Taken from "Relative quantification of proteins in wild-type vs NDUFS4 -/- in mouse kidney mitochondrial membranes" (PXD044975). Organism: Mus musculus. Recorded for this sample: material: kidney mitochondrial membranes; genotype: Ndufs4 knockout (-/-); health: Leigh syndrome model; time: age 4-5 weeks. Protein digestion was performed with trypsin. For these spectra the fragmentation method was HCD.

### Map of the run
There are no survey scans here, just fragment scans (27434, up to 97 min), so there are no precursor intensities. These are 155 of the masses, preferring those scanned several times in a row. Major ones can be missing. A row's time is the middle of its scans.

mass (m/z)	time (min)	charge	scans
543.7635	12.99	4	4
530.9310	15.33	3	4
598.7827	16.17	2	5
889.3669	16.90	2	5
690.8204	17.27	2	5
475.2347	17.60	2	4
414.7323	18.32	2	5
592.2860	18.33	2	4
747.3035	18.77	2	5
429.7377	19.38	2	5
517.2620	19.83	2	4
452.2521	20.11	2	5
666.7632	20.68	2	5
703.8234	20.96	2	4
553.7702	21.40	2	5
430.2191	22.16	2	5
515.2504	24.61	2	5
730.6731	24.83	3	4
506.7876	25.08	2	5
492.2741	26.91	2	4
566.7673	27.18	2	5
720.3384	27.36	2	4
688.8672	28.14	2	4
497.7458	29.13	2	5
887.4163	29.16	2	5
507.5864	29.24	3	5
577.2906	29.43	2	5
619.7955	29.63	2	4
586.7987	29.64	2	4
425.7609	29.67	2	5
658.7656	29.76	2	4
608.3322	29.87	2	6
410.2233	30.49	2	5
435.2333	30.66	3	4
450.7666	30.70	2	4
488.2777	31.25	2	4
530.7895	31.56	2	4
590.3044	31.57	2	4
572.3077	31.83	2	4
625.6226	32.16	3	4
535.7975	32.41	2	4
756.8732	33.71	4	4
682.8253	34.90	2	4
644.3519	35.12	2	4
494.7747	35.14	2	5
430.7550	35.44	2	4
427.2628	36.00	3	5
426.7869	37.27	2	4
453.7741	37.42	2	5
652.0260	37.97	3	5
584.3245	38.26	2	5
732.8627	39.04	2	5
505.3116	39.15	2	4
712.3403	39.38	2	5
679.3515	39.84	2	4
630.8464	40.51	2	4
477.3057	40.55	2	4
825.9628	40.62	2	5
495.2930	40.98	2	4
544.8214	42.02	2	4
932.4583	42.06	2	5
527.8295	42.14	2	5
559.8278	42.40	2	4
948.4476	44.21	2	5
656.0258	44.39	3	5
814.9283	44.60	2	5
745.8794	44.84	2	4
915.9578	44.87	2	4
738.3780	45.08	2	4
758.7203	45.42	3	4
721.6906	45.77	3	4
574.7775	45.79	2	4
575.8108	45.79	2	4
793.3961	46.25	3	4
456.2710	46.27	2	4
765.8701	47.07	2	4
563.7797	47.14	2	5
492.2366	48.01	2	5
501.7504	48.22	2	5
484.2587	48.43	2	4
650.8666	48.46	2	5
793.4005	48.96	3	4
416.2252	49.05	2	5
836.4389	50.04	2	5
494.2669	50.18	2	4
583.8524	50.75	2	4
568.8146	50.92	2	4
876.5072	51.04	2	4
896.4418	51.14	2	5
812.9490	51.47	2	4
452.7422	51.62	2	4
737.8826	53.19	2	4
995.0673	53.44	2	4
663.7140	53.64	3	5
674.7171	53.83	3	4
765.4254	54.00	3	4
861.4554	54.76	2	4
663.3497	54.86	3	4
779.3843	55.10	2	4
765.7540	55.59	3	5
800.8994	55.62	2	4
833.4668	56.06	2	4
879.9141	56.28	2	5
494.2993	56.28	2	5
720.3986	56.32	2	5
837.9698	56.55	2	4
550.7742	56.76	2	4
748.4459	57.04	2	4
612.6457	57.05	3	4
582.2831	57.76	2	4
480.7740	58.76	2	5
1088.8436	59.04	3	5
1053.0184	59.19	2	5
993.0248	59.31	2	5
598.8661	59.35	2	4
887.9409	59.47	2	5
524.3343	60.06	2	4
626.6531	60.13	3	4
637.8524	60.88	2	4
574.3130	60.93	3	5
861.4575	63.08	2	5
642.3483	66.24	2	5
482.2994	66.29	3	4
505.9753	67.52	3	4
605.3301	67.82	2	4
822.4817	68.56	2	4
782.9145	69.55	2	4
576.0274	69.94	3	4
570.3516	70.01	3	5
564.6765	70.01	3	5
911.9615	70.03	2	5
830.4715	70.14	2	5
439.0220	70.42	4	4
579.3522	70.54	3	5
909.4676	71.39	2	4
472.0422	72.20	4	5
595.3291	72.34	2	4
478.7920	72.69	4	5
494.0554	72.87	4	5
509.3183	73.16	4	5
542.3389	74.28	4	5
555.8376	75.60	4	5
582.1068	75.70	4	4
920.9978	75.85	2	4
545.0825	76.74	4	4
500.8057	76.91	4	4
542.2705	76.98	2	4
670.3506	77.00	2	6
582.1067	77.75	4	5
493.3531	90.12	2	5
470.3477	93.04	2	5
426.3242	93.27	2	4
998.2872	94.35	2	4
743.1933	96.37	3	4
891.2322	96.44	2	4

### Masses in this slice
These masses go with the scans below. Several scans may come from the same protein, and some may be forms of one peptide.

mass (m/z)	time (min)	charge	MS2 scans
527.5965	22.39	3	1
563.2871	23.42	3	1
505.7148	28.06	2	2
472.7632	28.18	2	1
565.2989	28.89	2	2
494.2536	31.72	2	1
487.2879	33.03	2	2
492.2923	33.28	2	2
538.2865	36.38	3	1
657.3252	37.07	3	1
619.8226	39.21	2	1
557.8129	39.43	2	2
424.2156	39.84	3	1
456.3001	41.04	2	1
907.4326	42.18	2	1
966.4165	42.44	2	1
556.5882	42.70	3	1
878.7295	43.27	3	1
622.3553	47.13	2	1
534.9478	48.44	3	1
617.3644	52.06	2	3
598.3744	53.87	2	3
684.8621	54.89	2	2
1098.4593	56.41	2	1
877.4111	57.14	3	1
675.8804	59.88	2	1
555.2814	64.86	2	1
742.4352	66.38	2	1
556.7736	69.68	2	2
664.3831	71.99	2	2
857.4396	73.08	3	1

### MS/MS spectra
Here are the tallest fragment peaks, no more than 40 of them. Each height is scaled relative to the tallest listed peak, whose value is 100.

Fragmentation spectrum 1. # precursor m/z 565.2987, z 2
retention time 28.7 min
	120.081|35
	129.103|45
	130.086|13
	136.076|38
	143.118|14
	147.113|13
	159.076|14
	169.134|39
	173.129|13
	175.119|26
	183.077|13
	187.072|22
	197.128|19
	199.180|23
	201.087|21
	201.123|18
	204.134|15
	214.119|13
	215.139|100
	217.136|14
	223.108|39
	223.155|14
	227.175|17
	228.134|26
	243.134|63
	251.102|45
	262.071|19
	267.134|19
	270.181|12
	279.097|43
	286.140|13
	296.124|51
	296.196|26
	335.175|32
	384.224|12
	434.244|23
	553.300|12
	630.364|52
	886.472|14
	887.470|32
Possible identities:
#1 LEAADPVVMGK | firm
From: 2-oxoglutarate dehydrogenase complex component E1 (Ogdh, Q60597)
Peak assignments: y1-H2O (129.103) | y1-NH3 (130.086) | y1 (147.113) | y2 (204.134) | a2 (215.139) | b2 (243.134) | internal PVV (296.196) | y3 (335.175) | y4 (434.244) | y6 (630.364) | y9 (887.470)

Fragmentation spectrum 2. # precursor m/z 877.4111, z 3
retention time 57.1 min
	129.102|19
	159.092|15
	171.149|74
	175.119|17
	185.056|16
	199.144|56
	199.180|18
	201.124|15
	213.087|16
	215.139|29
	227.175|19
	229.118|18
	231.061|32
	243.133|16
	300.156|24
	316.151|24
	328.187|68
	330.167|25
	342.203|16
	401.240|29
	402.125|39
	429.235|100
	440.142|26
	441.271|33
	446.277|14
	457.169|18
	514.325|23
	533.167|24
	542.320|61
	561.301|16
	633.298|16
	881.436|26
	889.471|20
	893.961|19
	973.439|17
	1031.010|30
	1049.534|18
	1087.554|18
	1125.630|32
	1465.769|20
Possible identities:
#1 DDGNMPDVPSHPQDPLGPSLDWLK | good
From: NADH dehydrogenase [ubiquinone] 1 alpha subcomplex subunit 3 (Ndufa3, Q9CQ91)
Peak assignments: y1-H2O (129.102) | immonium W (159.092) | b2 (231.061) | internal SLD (316.151) | b4 (402.125) | y3 (446.277) | b5 (533.167) | y4 (561.301) | internal PDVPSH (633.298) | y16^2+ (893.961) | y19^2+ (1049.534) | y10 (1125.630) | y13 (1465.769)

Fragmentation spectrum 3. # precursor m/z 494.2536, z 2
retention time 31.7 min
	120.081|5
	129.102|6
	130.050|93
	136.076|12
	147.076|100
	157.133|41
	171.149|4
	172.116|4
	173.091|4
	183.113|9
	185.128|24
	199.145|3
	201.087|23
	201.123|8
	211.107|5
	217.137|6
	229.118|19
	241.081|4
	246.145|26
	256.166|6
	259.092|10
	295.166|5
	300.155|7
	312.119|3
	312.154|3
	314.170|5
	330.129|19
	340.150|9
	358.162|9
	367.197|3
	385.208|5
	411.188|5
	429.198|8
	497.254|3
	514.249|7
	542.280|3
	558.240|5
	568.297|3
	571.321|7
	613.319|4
Possible identities:
#1 ALAEEVEVQ | firm
From: Cytochrome c1, heme protein, mitochondrial (Cyc1, Q9D0M3)
Peak assignments: y1-NH3 (130.050) | y1 (147.076) | a2 (157.133) | internal AE-CO (173.091) | b2 (185.128) | internal AE (201.087) | y2-NH3 (229.118) | internal EE-H2O (241.081) | y2 (246.145) | b3 (256.166) | internal EE (259.092) | internal AEE-H2O (312.119) | internal LAE (314.170) | internal AEE (330.129) | y3-NH3 (358.162) | b4-H2O (367.197) | b4 (385.208) | internal AEEV (429.198) | b5 (514.249) | b6 (613.319)

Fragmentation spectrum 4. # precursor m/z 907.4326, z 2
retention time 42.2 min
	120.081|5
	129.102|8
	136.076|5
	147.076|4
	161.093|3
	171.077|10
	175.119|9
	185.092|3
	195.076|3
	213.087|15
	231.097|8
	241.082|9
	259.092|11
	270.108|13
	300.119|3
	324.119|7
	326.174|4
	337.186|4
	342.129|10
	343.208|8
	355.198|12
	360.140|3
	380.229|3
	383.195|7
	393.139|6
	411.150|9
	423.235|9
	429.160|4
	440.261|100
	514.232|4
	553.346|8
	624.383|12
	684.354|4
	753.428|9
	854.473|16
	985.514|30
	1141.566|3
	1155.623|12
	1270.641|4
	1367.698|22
Possible identities:
#1 EETSPDGIMTEALPPAR | firm
From: NADH dehydrogenase [ubiquinone] 1 beta subcomplex subunit 9 (Ndufb9, Q9CQJ8)
Peak assignments: y1 (175.119) | internal SP (185.092) | internal PD (213.087) | a2 (231.097) | b2-H2O (241.082) | b2 (259.092) | internal PDG (270.108) | internal SPD (300.119) | b3-H2O (342.129) | y3 (343.208) | b3 (360.140) | internal PDGI (383.195) | y4-NH3 (423.235) | b4-H2O (429.160) | y4 (440.261) | internal PDGIM (514.232) | y5 (553.346) | y6 (624.383) | y13^2+ (684.354) | y7 (753.428) | y8 (854.473) | y9 (985.514) | y11 (1155.623) | y12 (1270.641) | y13 (1367.698)

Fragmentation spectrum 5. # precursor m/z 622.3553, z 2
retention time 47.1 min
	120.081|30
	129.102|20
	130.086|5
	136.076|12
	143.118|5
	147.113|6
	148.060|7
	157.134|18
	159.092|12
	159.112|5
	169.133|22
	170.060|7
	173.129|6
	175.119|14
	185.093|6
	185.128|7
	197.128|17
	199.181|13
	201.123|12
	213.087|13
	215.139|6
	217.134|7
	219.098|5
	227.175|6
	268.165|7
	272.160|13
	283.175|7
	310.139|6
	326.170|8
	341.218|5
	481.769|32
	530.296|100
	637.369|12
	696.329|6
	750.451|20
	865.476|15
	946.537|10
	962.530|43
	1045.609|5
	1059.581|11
Possible identities:
#1 ALPPDLSYIVR | firm
From: Cytochrome c1, heme protein, mitochondrial (Cyc1, Q9D0M3)
Peak assignments: immonium Y (136.076) | a2 (157.134) | internal LS-CO (173.129) | y1 (175.119) | internal PD-CO (185.093) | b2 (185.128) | internal LS (201.123) | internal PD (213.087) | internal PPD (310.139) | internal PDL (326.170) | y8^2+ (481.769) | y9^2+ (530.296) | y5 (637.369) | y6 (750.451) | y7 (865.476) | y8 (962.530) | y9 (1059.581)

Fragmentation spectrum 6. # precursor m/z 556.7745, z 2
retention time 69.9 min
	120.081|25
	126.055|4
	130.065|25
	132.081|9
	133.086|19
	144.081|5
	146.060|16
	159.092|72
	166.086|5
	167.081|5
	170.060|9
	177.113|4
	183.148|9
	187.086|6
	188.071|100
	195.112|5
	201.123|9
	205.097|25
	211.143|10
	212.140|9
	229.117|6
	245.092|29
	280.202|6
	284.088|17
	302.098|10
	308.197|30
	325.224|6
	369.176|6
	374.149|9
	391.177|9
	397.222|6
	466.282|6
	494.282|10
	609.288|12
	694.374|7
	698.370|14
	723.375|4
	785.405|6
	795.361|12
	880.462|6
Possible identities:
#1 EGDLPPLWW | firm
From: NADH dehydrogenase [ubiquinone] 1 beta subcomplex subunit 9 (Ndufb9, Q9CQJ8)
Peak assignments: immonium W (159.092) | y1-H2O (187.086) | y1 (205.097) | b3-H2O (284.088) | b3 (302.098) | internal LPP (308.197) | y2 (391.177) | internal PLW (397.222) | b6 (609.288) | y5 (698.370)

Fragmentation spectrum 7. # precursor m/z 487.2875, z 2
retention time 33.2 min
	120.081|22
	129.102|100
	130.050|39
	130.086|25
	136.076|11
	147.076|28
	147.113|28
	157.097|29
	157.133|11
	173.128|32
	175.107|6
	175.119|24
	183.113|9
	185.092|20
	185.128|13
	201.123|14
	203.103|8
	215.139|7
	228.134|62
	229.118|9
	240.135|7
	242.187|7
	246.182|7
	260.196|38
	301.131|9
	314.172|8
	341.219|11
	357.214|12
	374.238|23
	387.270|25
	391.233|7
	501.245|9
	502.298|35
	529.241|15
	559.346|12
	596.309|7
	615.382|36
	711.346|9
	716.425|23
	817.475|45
Possible identities:
#1 GVTTLDIVR | firm
From: Malate dehydrogenase, mitochondrial (Mdh2, P08249)
Peak assignments: a2 (129.102) | b2 (157.097) | y1 (175.119) | b3-H2O (240.135) | y3 (387.270) | y4 (502.298) | y5 (615.382) | y6 (716.425) | y7 (817.475)

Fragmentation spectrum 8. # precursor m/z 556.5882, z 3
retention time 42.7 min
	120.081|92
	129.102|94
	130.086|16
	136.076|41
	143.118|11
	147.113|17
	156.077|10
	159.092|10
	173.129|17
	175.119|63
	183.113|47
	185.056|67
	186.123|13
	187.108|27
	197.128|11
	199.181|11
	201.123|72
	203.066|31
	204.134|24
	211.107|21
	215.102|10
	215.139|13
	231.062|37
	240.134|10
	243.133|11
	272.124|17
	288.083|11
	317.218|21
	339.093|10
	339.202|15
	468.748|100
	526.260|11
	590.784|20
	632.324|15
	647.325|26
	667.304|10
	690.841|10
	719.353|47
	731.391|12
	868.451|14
Possible identities:
#1 DDGSLEDIRTEFDR | firm
From: Hexokinase-1 (Hk1, P17710)
Peak assignments: immonium F (120.081) | internal SL-CO (173.129) | y1 (175.119) | internal SL-H2O (183.113) | internal SL (201.123) | a2 (203.066) | internal LE-CO (215.139) | b2 (231.062) | internal LE (243.133) | b3 (288.083) | y7^2+ (468.748) | y8^2+ (526.260) | y9^2+ (590.784) | y10^2+ (647.325) | y5 (667.304) | y11^2+ (690.841) | y12^2+ (719.353)

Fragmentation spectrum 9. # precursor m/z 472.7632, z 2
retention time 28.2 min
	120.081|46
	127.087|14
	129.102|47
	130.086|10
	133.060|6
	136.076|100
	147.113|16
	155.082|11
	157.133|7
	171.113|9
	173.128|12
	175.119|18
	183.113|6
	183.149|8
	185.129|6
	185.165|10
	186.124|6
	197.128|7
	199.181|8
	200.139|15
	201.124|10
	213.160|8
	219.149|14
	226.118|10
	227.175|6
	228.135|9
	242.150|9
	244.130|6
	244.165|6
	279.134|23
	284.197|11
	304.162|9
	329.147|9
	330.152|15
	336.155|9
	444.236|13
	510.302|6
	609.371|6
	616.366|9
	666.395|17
Possible identities:
#1 KGPNIVGPY | fair
From: NADH-ubiquinone oxidoreductase chain 1 (Mtnd1, P03888), if the peptide is right
Peak assignments: immonium Y (136.076) | b2 (186.124) | y2 (279.134) | y3 (336.155) | b5 (510.302) | b6 (609.371) | b7 (666.395)

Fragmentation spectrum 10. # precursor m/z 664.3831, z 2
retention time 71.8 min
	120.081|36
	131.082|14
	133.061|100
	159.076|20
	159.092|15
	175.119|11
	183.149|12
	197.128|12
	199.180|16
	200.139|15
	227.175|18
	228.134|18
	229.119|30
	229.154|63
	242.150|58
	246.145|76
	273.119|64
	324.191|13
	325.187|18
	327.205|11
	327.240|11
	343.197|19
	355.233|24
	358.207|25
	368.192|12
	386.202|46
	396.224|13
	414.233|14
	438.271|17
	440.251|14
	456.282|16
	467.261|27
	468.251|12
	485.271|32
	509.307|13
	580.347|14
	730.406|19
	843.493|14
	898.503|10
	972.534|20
Possible identities:
#1 SANLVAATLGAILN | firm
From: Hexokinase-1 (Hk1, P17710)
Peak assignments: a2 (131.082) | y1 (133.061) | b2 (159.076) | internal IL-CO (199.180) | internal IL (227.175) | y2-H2O (228.134) | y2-NH3 (229.119) | internal VAA (242.150) | y2 (246.145) | b3 (273.119) | internal NLV (327.205) | internal VAAT (343.197) | internal LVAA (355.233) | a4 (358.207) | b4-H2O (368.192) | b4 (386.202) | b5-H2O (467.261) | b5 (485.271) | y9 (843.493) | b10 (898.503)

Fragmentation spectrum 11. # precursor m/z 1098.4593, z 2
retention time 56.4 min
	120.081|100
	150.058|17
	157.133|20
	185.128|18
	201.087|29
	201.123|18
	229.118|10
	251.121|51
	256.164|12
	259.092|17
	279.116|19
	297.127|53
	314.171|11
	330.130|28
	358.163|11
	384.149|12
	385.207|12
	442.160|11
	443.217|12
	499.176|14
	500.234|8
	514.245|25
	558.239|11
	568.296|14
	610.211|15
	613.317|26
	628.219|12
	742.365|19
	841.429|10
Relative to scan 3, the neutral mass is about 1208.41 Da heavier. Recurring here: scan 3's b2, b3, b4, b5 and b6.
Possible identities:
#1 ALAEEVEVQDGPNDDGEMFM | good
From: Cytochrome c1, heme protein, mitochondrial (Cyc1, Q9D0M3)
Peak assignments: immonium F (120.081) | y1 (150.058) | a2 (157.133) | b2 (185.128) | internal AE (201.087) | internal EV-CO (201.123) | internal EV (229.118) | b3 (256.164) | internal EE (259.092) | y2-H2O (279.116) | y2 (297.127) | internal LAE (314.171) | internal AEE (330.130) | internal EEV (358.163) | internal DGPN (384.149) | b4 (385.207) | internal PNDDG (499.176) | b5 (514.245) | b6 (613.317) | internal PNDDGE (628.219) | b7 (742.365) | b8 (841.429)

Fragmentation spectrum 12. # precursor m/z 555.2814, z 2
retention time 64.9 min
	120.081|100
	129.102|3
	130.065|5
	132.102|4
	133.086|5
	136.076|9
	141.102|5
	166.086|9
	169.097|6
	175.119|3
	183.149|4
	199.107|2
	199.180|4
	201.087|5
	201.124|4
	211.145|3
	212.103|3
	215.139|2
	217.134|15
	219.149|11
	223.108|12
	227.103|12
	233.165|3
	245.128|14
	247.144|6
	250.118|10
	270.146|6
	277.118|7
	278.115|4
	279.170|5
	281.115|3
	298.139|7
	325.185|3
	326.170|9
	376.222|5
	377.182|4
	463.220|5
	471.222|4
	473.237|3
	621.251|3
Possible identities:
#1 NYVEDIPFL | fair
From: Lysophosphatidic acid phosphatase type 6 (Acp6, Q8BP40), if the peptide is right
Peak assignments: immonium F (120.081) | y1 (132.102) | immonium Y (136.076) | internal IP-CO (183.149) | internal IP (211.145) | internal PF-CO (217.134) | internal PF (245.128) | a2 (250.118) | b2 (278.115) | y2 (279.170) | internal DIP (326.170) | y3 (376.222) | b3 (377.182) | internal DIPF (473.237) | b5 (621.251)

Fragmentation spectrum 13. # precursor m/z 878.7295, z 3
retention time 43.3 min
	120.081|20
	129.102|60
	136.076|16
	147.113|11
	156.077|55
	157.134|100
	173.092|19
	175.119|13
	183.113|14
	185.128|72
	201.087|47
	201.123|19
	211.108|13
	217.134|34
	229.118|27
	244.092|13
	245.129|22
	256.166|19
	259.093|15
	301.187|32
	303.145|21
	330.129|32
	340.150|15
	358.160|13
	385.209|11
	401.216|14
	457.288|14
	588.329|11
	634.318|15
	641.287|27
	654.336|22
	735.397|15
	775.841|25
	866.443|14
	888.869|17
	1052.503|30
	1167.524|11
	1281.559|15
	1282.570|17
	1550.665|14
Against scan 11, this peptide measures about 438.26 Da heavier. Recurring here: scan 11's b2, b3 and b4. Moved by the same mass: that scan's y1 to 588.329 (y5 here), y2 to 735.397 (y6 here).
Possible identities:
#1 ALAEEVEVQDGPNDDGEMFMRPGK | firm
From: Cytochrome c1, heme protein, mitochondrial (Cyc1, Q9D0M3)
Peak assignments: immonium F (120.081) | y1-H2O (129.102) | y1 (147.113) | a2 (157.134) | internal AE-CO (173.092) | b2 (185.128) | internal AE (201.087) | internal EV-CO (201.123) | internal EV-H2O (211.108) | internal EV (229.118) | internal QD (244.092) | b3 (256.166) | internal EE (259.093) | y3 (301.187) | internal AEE (330.129) | internal EEV-H2O (340.150) | internal EEV (358.160) | b4 (385.209) | y4 (457.288) | y5 (588.329) | y6 (735.397) | y14^2+ (775.841) | y7 (866.443) | y16-NH3^2+ (888.869) | y9 (1052.503) | y10 (1167.524) | y14 (1550.665)

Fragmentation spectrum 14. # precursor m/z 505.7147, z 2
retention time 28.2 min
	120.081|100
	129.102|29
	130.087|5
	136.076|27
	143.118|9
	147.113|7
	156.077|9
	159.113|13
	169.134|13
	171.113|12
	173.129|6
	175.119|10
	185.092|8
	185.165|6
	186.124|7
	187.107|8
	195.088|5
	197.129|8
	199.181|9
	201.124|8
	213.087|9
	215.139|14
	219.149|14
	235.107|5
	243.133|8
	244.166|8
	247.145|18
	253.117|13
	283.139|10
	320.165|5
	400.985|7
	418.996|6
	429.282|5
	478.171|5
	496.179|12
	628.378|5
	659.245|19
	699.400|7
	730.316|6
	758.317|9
Possible identities:
#1 HGGEDYVFS | firm
From: Cytochrome c1, heme protein, mitochondrial (Cyc1, Q9D0M3)
Peak assignments: immonium F (120.081) | immonium Y (136.076) | b2 (195.088) | internal VF-CO (219.149) | y2-H2O (235.107) | internal VF (247.145) | y2 (253.117) | b5-H2O (478.171) | b5 (496.179) | b6 (659.245) | a7 (730.316) | b7 (758.317)

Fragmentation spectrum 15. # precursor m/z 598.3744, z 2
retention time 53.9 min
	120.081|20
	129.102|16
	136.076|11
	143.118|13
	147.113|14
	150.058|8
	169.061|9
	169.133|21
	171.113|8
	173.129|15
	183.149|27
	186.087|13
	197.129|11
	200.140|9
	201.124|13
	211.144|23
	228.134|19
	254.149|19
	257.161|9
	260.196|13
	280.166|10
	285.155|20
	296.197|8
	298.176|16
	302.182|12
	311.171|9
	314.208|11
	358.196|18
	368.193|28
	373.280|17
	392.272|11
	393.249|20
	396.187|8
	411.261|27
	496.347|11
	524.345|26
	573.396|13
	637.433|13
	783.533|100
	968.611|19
Possible identities:
#1 GGIGQPLSLLLK | firm
From: Malate dehydrogenase, mitochondrial (Mdh2, P08249)
Peak assignments: y1-H2O (129.102) | y1 (147.113) | a3 (200.140) | b3 (228.134) | a4 (257.161) | y2 (260.196) | internal PLS-H2O (280.166) | b4 (285.155) | internal LSL-H2O (296.197) | internal PLS (298.176) | internal LSL (314.208) | y3 (373.280) | y7^2+ (392.272) | b5-NH3 (396.187) | internal PLSL (411.261) | internal PLSLL (524.345) | y5 (573.396) | y7 (783.533) | y9 (968.611)

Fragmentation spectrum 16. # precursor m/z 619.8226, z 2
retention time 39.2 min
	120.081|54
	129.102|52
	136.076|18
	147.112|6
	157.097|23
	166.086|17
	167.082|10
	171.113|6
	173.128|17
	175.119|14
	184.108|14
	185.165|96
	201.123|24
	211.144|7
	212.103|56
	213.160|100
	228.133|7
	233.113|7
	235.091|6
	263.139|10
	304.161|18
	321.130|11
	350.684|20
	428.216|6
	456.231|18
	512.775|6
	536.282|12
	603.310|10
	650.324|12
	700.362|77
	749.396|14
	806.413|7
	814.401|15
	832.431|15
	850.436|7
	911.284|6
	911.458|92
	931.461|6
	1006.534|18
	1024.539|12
Possible identities:
#1 GLDHLNVTVGVD | good
From: Hexokinase-1 (Hk1, P17710)
Peak assignments: b2 (171.113) | y2 (233.113) | b5 (536.282) | b6 (650.324) | b7 (749.396) | b8-H2O (832.431) | b8 (850.436) | b10 (1006.534)

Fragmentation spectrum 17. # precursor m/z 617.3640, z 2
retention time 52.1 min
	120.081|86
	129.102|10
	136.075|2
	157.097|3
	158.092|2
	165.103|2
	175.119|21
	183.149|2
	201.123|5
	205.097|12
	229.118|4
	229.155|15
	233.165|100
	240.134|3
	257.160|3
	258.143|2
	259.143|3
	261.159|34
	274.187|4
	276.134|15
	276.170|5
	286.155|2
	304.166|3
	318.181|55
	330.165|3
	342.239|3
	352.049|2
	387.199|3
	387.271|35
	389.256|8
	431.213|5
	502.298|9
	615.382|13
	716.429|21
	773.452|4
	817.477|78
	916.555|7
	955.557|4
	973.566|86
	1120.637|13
Relative to scan 7, the neutral mass is about 260.15 Da heavier. The peaks in common include that scan's y1, y3, y4, y5, y6 and y7.
Possible identities:
#1 IFGVTTLDIVR | firm
From: Malate dehydrogenase, mitochondrial (Mdh2, P08249)
Peak assignments: immonium F (120.081) | internal GV-CO (129.102) | internal GV (157.097) | y1-NH3 (158.092) | y1 (175.119) | internal VT (201.123) | internal FG (205.097) | internal LD (229.118) | a2 (233.165) | internal GVT-H2O (240.134) | y2-NH3 (257.160) | internal GVT (258.143) | b2 (261.159) | y2 (274.187) | internal FGV (304.166) | b3 (318.181) | internal TLD (330.165) | y3 (387.271) | internal TTLD (431.213) | y4 (502.298) | y5 (615.382) | y6 (716.429) | y7 (817.477) | y9-H2O (955.557) | y9 (973.566) | y10 (1120.637)

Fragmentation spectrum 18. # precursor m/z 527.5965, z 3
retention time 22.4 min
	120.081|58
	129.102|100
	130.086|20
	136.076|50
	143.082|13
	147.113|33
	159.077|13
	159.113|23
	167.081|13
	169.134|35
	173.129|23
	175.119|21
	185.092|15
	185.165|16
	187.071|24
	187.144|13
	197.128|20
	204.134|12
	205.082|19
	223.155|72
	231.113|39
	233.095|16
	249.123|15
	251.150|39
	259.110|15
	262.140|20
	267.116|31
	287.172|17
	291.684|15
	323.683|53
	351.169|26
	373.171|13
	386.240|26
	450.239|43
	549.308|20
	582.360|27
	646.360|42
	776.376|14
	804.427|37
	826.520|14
Possible identities:
#1 NPSHLEAADPVVM(ox)GK | good
From: 2-oxoglutarate dehydrogenase complex component E1 (Ogdh, Q60597)
Peak assignments: y1-H2O (129.102) | y1-NH3 (130.086) | y1 (147.113) | y2 (204.134) | y3-CH4SO (287.172) | y6-CH4SO^2+ (291.684) | y6^2+ (323.683) | y3 (351.169) | y4-CH4SO (386.240) | y4 (450.239) | y5 (549.308) | y6-CH4SO (582.360) | y6 (646.360)

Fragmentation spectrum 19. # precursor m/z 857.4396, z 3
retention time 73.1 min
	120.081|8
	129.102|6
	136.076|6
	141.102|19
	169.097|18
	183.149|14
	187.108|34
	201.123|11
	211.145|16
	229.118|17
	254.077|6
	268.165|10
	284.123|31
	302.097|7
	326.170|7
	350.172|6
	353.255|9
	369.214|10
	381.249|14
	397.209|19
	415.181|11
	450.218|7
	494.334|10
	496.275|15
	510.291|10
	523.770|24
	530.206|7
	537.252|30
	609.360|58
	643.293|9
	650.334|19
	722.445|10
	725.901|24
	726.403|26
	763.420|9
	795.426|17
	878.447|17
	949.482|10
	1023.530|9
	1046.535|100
Possible identities:
#1 LDPLGILDADLDSSVPADIISSTDK | firm
From: 2-oxoglutarate dehydrogenase complex component E1 (Ogdh, Q60597)
Peak assignments: y1-H2O (129.102) | internal PA-CO (141.102) | internal PA (169.097) | internal PL-CO (183.149) | internal SV (187.108) | a2 (201.123) | internal PL (211.145) | b2 (229.118) | internal PLG (268.165) | internal PAD (284.123) | internal DAD (302.097) | b3 (326.170) | internal PLGI (381.249) | internal PADI (397.209) | internal LDAD (415.181) | y4 (450.218) | internal PLGIL (494.334) | b5 (496.275) | internal PADII (510.291) | y10^2+ (523.770) | y5 (537.252) | b6 (609.360) | y6 (650.334) | b7 (722.445) | y7 (763.420) | y8 (878.447) | y9 (949.482) | b10 (1023.530) | y10 (1046.535)

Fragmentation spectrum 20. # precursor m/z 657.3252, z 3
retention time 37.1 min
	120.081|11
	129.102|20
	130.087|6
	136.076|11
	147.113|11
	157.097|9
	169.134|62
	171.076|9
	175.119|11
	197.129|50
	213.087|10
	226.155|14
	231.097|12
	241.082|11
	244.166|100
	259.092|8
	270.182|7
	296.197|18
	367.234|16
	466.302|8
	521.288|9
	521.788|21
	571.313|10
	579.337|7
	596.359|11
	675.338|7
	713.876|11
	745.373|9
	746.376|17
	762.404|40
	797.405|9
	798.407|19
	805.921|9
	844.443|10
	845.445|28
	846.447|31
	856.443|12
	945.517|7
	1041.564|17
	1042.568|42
Against scan 4, the neutral mass is about 156.10 Da heavier. The peaks in common include that scan's b2 and y1. Moved by the same mass, divided by the ion's charge: that scan's y4 to 596.359 (y5 here), y13^2+ to 762.404 (y14^2+ here).
Possible identities:
#1 EETSPDGIMTEALPPARR | good
From: NADH dehydrogenase [ubiquinone] 1 beta subcomplex subunit 9 (Ndufb9, Q9CQJ8)
Peak assignments: y1 (175.119) | a2 (231.097) | b2-H2O (241.082) | b2 (259.092) | y10^2+ (571.313) | y5-NH3 (579.337) | y5 (596.359) | y13^2+ (713.876) | y14^2+ (762.404) | y15-NH3^2+ (797.405) | y15^2+ (805.921) | y16^2+ (856.443)

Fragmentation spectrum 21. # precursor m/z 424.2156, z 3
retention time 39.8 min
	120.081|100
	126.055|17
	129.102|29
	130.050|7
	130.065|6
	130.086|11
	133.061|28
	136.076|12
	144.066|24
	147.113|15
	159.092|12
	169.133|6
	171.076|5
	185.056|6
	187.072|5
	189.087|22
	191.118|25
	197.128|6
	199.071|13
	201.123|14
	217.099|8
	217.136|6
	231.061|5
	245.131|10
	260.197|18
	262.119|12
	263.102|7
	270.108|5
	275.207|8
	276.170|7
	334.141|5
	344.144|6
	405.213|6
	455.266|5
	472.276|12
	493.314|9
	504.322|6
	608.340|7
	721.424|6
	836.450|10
Possible identities:
#1 DTAFDLDAFKK | firm
From: 2-oxoglutarate dehydrogenase complex component E1 (Ogdh, Q60597)
Peak assignments: immonium F (120.081) | y1-H2O (129.102) | y1-NH3 (130.086) | y1 (147.113) | a2 (189.087) | b2-H2O (199.071) | b3-H2O (270.108) | y2 (275.207) | internal AFD (334.141) | internal DLD (344.144) | y4 (493.314) | y5 (608.340) | y6 (721.424) | y7 (836.450)

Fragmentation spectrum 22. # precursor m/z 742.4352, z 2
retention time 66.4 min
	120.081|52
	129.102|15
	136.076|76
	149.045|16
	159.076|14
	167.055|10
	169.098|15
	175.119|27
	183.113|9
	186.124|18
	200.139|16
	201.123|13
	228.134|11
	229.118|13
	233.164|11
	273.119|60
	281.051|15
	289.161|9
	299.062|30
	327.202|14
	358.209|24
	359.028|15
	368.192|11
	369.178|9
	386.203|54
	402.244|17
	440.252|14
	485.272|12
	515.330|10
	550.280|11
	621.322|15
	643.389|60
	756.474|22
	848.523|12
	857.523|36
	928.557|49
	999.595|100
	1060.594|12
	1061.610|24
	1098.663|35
Relative to scan 10, this peptide measures about 156.10 Da heavier. Shared peaks include that scan's b2, b3, b4 and b5. Shifted by that mass: that scan's y1 to 289.161 (y2 here), y2 to 402.244 (y3 here), y9 to 999.595 (y10 here).
Possible identities:
#1 SANLVAATLGAILNR | firm
From: Hexokinase-1 (Hk1, P17710)
Peak assignments: b2 (159.076) | y1 (175.119) | internal NL-CO (200.139) | internal NL (228.134) | b3 (273.119) | y2 (289.161) | internal NLV (327.202) | a4 (358.209) | b4-H2O (368.192) | b4-NH3 (369.178) | b4 (386.203) | y3 (402.244) | b5 (485.272) | y4 (515.330) | y6 (643.389) | y7 (756.474) | y8 (857.523) | y9 (928.557) | y10 (999.595) | y11 (1098.663)

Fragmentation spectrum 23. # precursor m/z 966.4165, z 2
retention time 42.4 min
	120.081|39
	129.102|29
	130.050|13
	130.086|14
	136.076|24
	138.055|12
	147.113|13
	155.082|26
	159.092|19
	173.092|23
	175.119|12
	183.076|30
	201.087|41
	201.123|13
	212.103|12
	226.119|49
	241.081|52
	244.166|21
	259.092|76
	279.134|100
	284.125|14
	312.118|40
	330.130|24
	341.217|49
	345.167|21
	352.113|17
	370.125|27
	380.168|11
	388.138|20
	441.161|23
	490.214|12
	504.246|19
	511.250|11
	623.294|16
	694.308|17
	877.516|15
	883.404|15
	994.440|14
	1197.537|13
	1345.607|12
Possible identities:
#1 EAEEEFWQNQHPQPY | good
From: NADH dehydrogenase [ubiquinone] 1 beta subcomplex subunit 9 (Ndufb9, Q9CQJ8)
Peak assignments: immonium F (120.081) | immonium Y (136.076) | immonium W (159.092) | a2 (173.092) | b2-H2O (183.076) | b2 (201.087) | internal PQ (226.119) | internal EE-H2O (241.081) | internal EE (259.092) | y2 (279.134) | b3-H2O (312.118) | b3 (330.130) | internal EEE-H2O (370.125) | internal NQH (380.168) | internal EEE (388.138) | b4-H2O (441.161) | y4 (504.246) | y7 (883.404) | y8-NH3 (994.440) | y9 (1197.537)

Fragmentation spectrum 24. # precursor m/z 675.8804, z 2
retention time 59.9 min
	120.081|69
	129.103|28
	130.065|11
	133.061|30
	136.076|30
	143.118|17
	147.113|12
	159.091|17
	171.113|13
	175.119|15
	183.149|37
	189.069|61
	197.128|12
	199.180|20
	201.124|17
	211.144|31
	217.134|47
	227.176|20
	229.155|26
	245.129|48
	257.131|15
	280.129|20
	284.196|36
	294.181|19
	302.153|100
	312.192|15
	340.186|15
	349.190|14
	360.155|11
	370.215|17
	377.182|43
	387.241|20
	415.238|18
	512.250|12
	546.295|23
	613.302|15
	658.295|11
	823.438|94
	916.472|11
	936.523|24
Possible identities:
#1 MGLLLPLTYAMK | firm
From: Cytochrome c1, heme protein, mitochondrial (Cyc1, Q9D0M3)
Peak assignments: y1-H2O (129.103) | immonium Y (136.076) | y1 (147.113) | b2 (189.069) | internal GLL (284.196) | internal PLT-H2O (294.181) | b3 (302.153) | internal PLT (312.192) | y3 (349.190) | a4 (387.241) | b4 (415.238) | y4 (512.250) | internal PLTYA (546.295) | y5 (613.302) | y7 (823.438) | y8 (936.523)

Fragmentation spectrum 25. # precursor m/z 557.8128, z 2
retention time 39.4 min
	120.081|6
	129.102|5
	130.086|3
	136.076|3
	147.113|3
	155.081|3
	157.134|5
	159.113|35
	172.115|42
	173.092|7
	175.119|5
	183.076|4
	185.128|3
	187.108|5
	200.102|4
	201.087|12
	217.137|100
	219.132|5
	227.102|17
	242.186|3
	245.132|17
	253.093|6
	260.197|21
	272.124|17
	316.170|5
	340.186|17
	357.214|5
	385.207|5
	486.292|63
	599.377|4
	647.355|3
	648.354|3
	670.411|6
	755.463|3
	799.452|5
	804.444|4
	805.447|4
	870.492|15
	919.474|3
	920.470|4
Possible identities:
#1 MIAEAIPELK | firm
From: Malate dehydrogenase, mitochondrial (Mdh2, P08249)
Peak assignments: y1-H2O (129.102) | y1-NH3 (130.086) | y1 (147.113) | internal IA-CO (157.134) | internal AE-CO (173.092) | internal AE-H2O (183.076) | internal IA (185.128) | internal AE (201.087) | a2 (217.137) | internal PE (227.102) | y2-H2O (242.186) | b2 (245.132) | y2 (260.197) | internal AEA (272.124) | b3 (316.170) | internal IPE (340.186) | internal IAEA (385.207) | y4 (486.292) | y5 (599.377) | y6 (670.411) | y7 (799.452) | y8 (870.492)

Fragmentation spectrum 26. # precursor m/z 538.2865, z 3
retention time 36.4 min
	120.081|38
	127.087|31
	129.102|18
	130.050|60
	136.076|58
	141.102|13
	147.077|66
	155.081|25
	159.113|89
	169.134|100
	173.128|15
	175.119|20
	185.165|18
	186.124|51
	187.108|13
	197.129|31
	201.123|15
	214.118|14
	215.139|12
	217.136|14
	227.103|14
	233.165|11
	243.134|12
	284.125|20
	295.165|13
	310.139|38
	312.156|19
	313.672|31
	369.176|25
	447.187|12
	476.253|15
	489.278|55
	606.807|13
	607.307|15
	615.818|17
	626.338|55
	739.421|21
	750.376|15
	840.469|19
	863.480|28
Possible identities:
#1 SVPVENFTIHGGLSR | firm
From: 2-oxoglutarate dehydrogenase complex component E1 (Ogdh, Q60597)
Peak assignments: immonium F (120.081) | a2 (159.113) | y1 (175.119) | b2 (187.108) | y6^2+ (313.672) | y13^3+ (476.253) | y5 (489.278) | y11-H2O^2+ (606.807) | y11-NH3^2+ (607.307) | y11^2+ (615.818) | y6 (626.338) | y7 (739.421) | y8 (840.469)

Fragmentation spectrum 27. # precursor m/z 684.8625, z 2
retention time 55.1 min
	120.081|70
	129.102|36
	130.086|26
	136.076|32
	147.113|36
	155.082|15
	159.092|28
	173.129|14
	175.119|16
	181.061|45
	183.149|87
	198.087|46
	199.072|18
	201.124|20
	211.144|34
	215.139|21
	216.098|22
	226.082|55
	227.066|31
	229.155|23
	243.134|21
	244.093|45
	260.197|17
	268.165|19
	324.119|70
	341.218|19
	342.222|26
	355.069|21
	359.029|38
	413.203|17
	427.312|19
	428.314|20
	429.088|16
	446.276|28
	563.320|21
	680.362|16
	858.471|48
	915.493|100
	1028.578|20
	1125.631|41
Possible identities:
#1 QDPLGPSLDWLK | firm
From: NADH dehydrogenase [ubiquinone] 1 alpha subcomplex subunit 3 (Ndufa3, Q9CQ91)
Peak assignments: y1-H2O (129.102) | y1-NH3 (130.086) | y1 (147.113) | internal GP (155.082) | immonium W (159.092) | internal SL-CO (173.129) | internal PL-CO (183.149) | internal SL (201.124) | internal PL (211.144) | a2 (216.098) | b2-H2O (226.082) | b2-NH3 (227.066) | b2 (244.093) | y2 (260.197) | internal PLG (268.165) | b3-NH3 (324.119) | internal PSLD (413.203) | y3 (446.276) | y10^2+ (563.320) | y7 (858.471) | y8 (915.493) | y9 (1028.578) | y10 (1125.631)

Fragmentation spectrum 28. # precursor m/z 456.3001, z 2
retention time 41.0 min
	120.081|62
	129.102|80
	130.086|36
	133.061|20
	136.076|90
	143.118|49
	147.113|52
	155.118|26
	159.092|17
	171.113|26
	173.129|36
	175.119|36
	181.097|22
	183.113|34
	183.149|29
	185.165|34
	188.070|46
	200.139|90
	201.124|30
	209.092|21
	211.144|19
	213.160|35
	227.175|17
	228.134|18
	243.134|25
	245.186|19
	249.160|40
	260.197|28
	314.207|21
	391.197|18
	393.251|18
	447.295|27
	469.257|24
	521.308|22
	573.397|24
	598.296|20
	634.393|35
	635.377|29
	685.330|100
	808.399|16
Relative to scan 15, this peptide measures about 284.15 Da lighter. The peaks in common include that scan's y1, y2 and y5.
Possible identities:
#1 QPLSLLLK | fair
From: Malate dehydrogenase, mitochondrial (Mdh2, P08249), if the peptide is right
Peak assignments: y1-H2O (129.102) | y1-NH3 (130.086) | y1 (147.113) | b2-NH3 (209.092) | y2 (260.197) | parent-H2O^2+ (447.295) | b5-H2O (521.308) | y5 (573.397) | b6-H2O (634.393) | b6-NH3 (635.377)

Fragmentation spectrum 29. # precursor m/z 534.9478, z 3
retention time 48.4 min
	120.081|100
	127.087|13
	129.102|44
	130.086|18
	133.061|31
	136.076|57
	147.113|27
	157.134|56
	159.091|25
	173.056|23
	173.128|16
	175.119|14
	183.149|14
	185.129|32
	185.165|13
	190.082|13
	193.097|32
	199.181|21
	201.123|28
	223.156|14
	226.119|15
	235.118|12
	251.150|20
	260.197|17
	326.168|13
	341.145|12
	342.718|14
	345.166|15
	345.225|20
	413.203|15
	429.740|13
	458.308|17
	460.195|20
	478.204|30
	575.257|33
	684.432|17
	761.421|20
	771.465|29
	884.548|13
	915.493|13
Relative to scan 27, the neutral mass is about 234.11 Da heavier. Shared peaks include scan 27's y1, y2 and y8. Shifted by that mass: scan 27's b2 to 478.204 (b4 here).
Possible identities:
#1 HPQDPLGPSLDWLK | firm
From: NADH dehydrogenase [ubiquinone] 1 alpha subcomplex subunit 3 (Ndufa3, Q9CQ91)
Peak assignments: y1-H2O (129.102) | y1-NH3 (130.086) | y1 (147.113) | immonium W (159.091) | b2 (235.118) | y2 (260.197) | internal DPL (326.168) | internal PQD (341.145) | b3-H2O (345.166) | b8-NH3^2+ (413.203) | y7^2+ (429.740) | b4-H2O (460.195) | b4 (478.204) | b5 (575.257) | y6 (761.421) | y8 (915.493)

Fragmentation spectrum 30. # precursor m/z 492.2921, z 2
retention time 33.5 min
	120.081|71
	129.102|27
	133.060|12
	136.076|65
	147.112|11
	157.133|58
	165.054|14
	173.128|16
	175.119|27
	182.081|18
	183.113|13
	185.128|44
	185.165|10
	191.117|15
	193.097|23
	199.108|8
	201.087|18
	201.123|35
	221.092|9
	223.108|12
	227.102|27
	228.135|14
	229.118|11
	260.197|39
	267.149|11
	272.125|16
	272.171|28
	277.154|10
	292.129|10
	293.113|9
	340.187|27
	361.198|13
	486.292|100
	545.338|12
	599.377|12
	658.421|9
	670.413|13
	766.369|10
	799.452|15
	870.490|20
Compared with scan 25, the neutral mass is about 131.04 Da lighter. Shared peaks include that scan's y1, y2, y4, y5, y6, y7 and y8. Shifted by that mass: that scan's b3 to 185.128 (b2 here).
Possible identities:
#1 IAEAIPELK | firm
From: Malate dehydrogenase, mitochondrial (Mdh2, P08249)
Peak assignments: y1-H2O (129.102) | y1 (147.112) | a2 (157.133) | b2 (185.128) | y2 (260.197) | internal AEA (272.125) | internal IPE (340.187) | y4 (486.292) | y5 (599.377) | y6 (670.413) | y7 (799.452) | y8 (870.490)

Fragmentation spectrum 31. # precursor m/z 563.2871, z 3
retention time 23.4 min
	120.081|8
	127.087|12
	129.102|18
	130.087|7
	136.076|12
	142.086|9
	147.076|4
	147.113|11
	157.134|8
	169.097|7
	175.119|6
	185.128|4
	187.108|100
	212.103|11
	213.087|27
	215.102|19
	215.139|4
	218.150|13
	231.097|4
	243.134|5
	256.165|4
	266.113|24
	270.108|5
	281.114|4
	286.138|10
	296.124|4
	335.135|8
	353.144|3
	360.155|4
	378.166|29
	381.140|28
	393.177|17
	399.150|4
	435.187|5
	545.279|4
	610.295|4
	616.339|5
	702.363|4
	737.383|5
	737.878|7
Possible identities:
#1 DVAAIETDKEGVQNAK | good
From: Hexokinase-1 (Hk1, P17710)
Peak assignments: y1-H2O (129.102) | y1-NH3 (130.087) | y1 (147.113) | a2 (187.108) | b2 (215.102) | y2 (218.150) | internal AAI (256.165) | b3 (286.138) | y10^2+ (545.279) | y6 (616.339) | y14^2+ (737.383) | y14^2+ isotope (737.878)

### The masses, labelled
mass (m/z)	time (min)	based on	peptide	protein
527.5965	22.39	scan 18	NPSHLEAADPVVM(ox)GK	Ogdh
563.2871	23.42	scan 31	DVAAIETDKEGVQNAK	Hk1
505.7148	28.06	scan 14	HGGEDYVFS	Cyc1
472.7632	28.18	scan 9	KGPNIVGPY (uncertain)	Mtnd1, if the peptide is right
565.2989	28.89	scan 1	LEAADPVVMGK	Ogdh
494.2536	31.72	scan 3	ALAEEVEVQ	Cyc1
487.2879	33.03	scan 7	GVTTLDIVR	Mdh2
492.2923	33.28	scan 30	IAEAIPELK	Mdh2
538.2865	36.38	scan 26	SVPVENFTIHGGLSR	Ogdh
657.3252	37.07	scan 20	EETSPDGIMTEALPPARR	Ndufb9
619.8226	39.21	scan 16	GLDHLNVTVGVD	Hk1
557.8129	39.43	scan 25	MIAEAIPELK	Mdh2
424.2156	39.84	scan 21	DTAFDLDAFKK	Ogdh
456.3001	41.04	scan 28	QPLSLLLK (uncertain)	Mdh2, if the peptide is right
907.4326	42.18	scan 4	EETSPDGIMTEALPPAR	Ndufb9
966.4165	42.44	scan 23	EAEEEFWQNQHPQPY	Ndufb9
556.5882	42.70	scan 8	DDGSLEDIRTEFDR	Hk1
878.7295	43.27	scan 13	ALAEEVEVQDGPNDDGEMFMRPGK	Cyc1
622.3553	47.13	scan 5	ALPPDLSYIVR	Cyc1
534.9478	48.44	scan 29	HPQDPLGPSLDWLK	Ndufa3
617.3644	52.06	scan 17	IFGVTTLDIVR	Mdh2
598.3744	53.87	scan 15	GGIGQPLSLLLK	Mdh2
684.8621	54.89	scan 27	QDPLGPSLDWLK	Ndufa3
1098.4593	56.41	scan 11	ALAEEVEVQDGPNDDGEMFM	Cyc1
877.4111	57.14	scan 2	DDGNMPDVPSHPQDPLGPSLDWLK	Ndufa3
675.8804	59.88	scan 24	MGLLLPLTYAMK	Cyc1
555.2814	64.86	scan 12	NYVEDIPFL (uncertain)	Acp6, if the peptide is right
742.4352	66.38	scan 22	SANLVAATLGAILNR	Hk1
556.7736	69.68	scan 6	EGDLPPLWW	Ndufb9
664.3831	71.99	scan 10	SANLVAATLGAILN	Hk1
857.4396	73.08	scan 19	LDPLGILDADLDSSVPADIISSTDK	Ogdh

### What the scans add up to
- Scans 1, 18, 19, 21 and 26: 5 peptides of 2-oxoglutarate dehydrogenase complex component E1 (Ogdh, Q60597). These scans cover residues 147-171, 373-387, 623-637 and 1011-1021 of its 1023 residues.
- Scans 2, 27 and 29: 3 peptides of NADH dehydrogenase [ubiquinone] 1 alpha subcomplex subunit 3 (Ndufa3, Q9CQ91). These scans cover residues 59-82 of its 84 residues.
- Scans 3, 5, 11, 13, 14 and 24: 6 peptides of Cytochrome c1, heme protein, mitochondrial (Cyc1, Q9D0M3). These scans cover residues 147-170, 192-202, 205-213 and 296-307 of its 325 residues.
- Scans 4, 6, 20 and 23: 4 peptides of NADH dehydrogenase [ubiquinone] 1 beta subcomplex subunit 9 (Ndufb9, Q9CQJ8). These scans cover residues 66-80 and 142-168 of its 179 residues.
- Scans 7, 15, 17, 25 and 30: 5 peptides of Malate dehydrogenase, mitochondrial (Mdh2, P08249). These scans cover residues 34-45, 166-176 and 315-324 of its 338 residues. Scan 28 may belong here too.
- Scans 8, 10, 16, 22 and 31: 5 peptides of Hexokinase-1 (Hk1, P17710). These scans cover residues 322-335, 394-409, 438-452 and 906-917 of its 974 residues.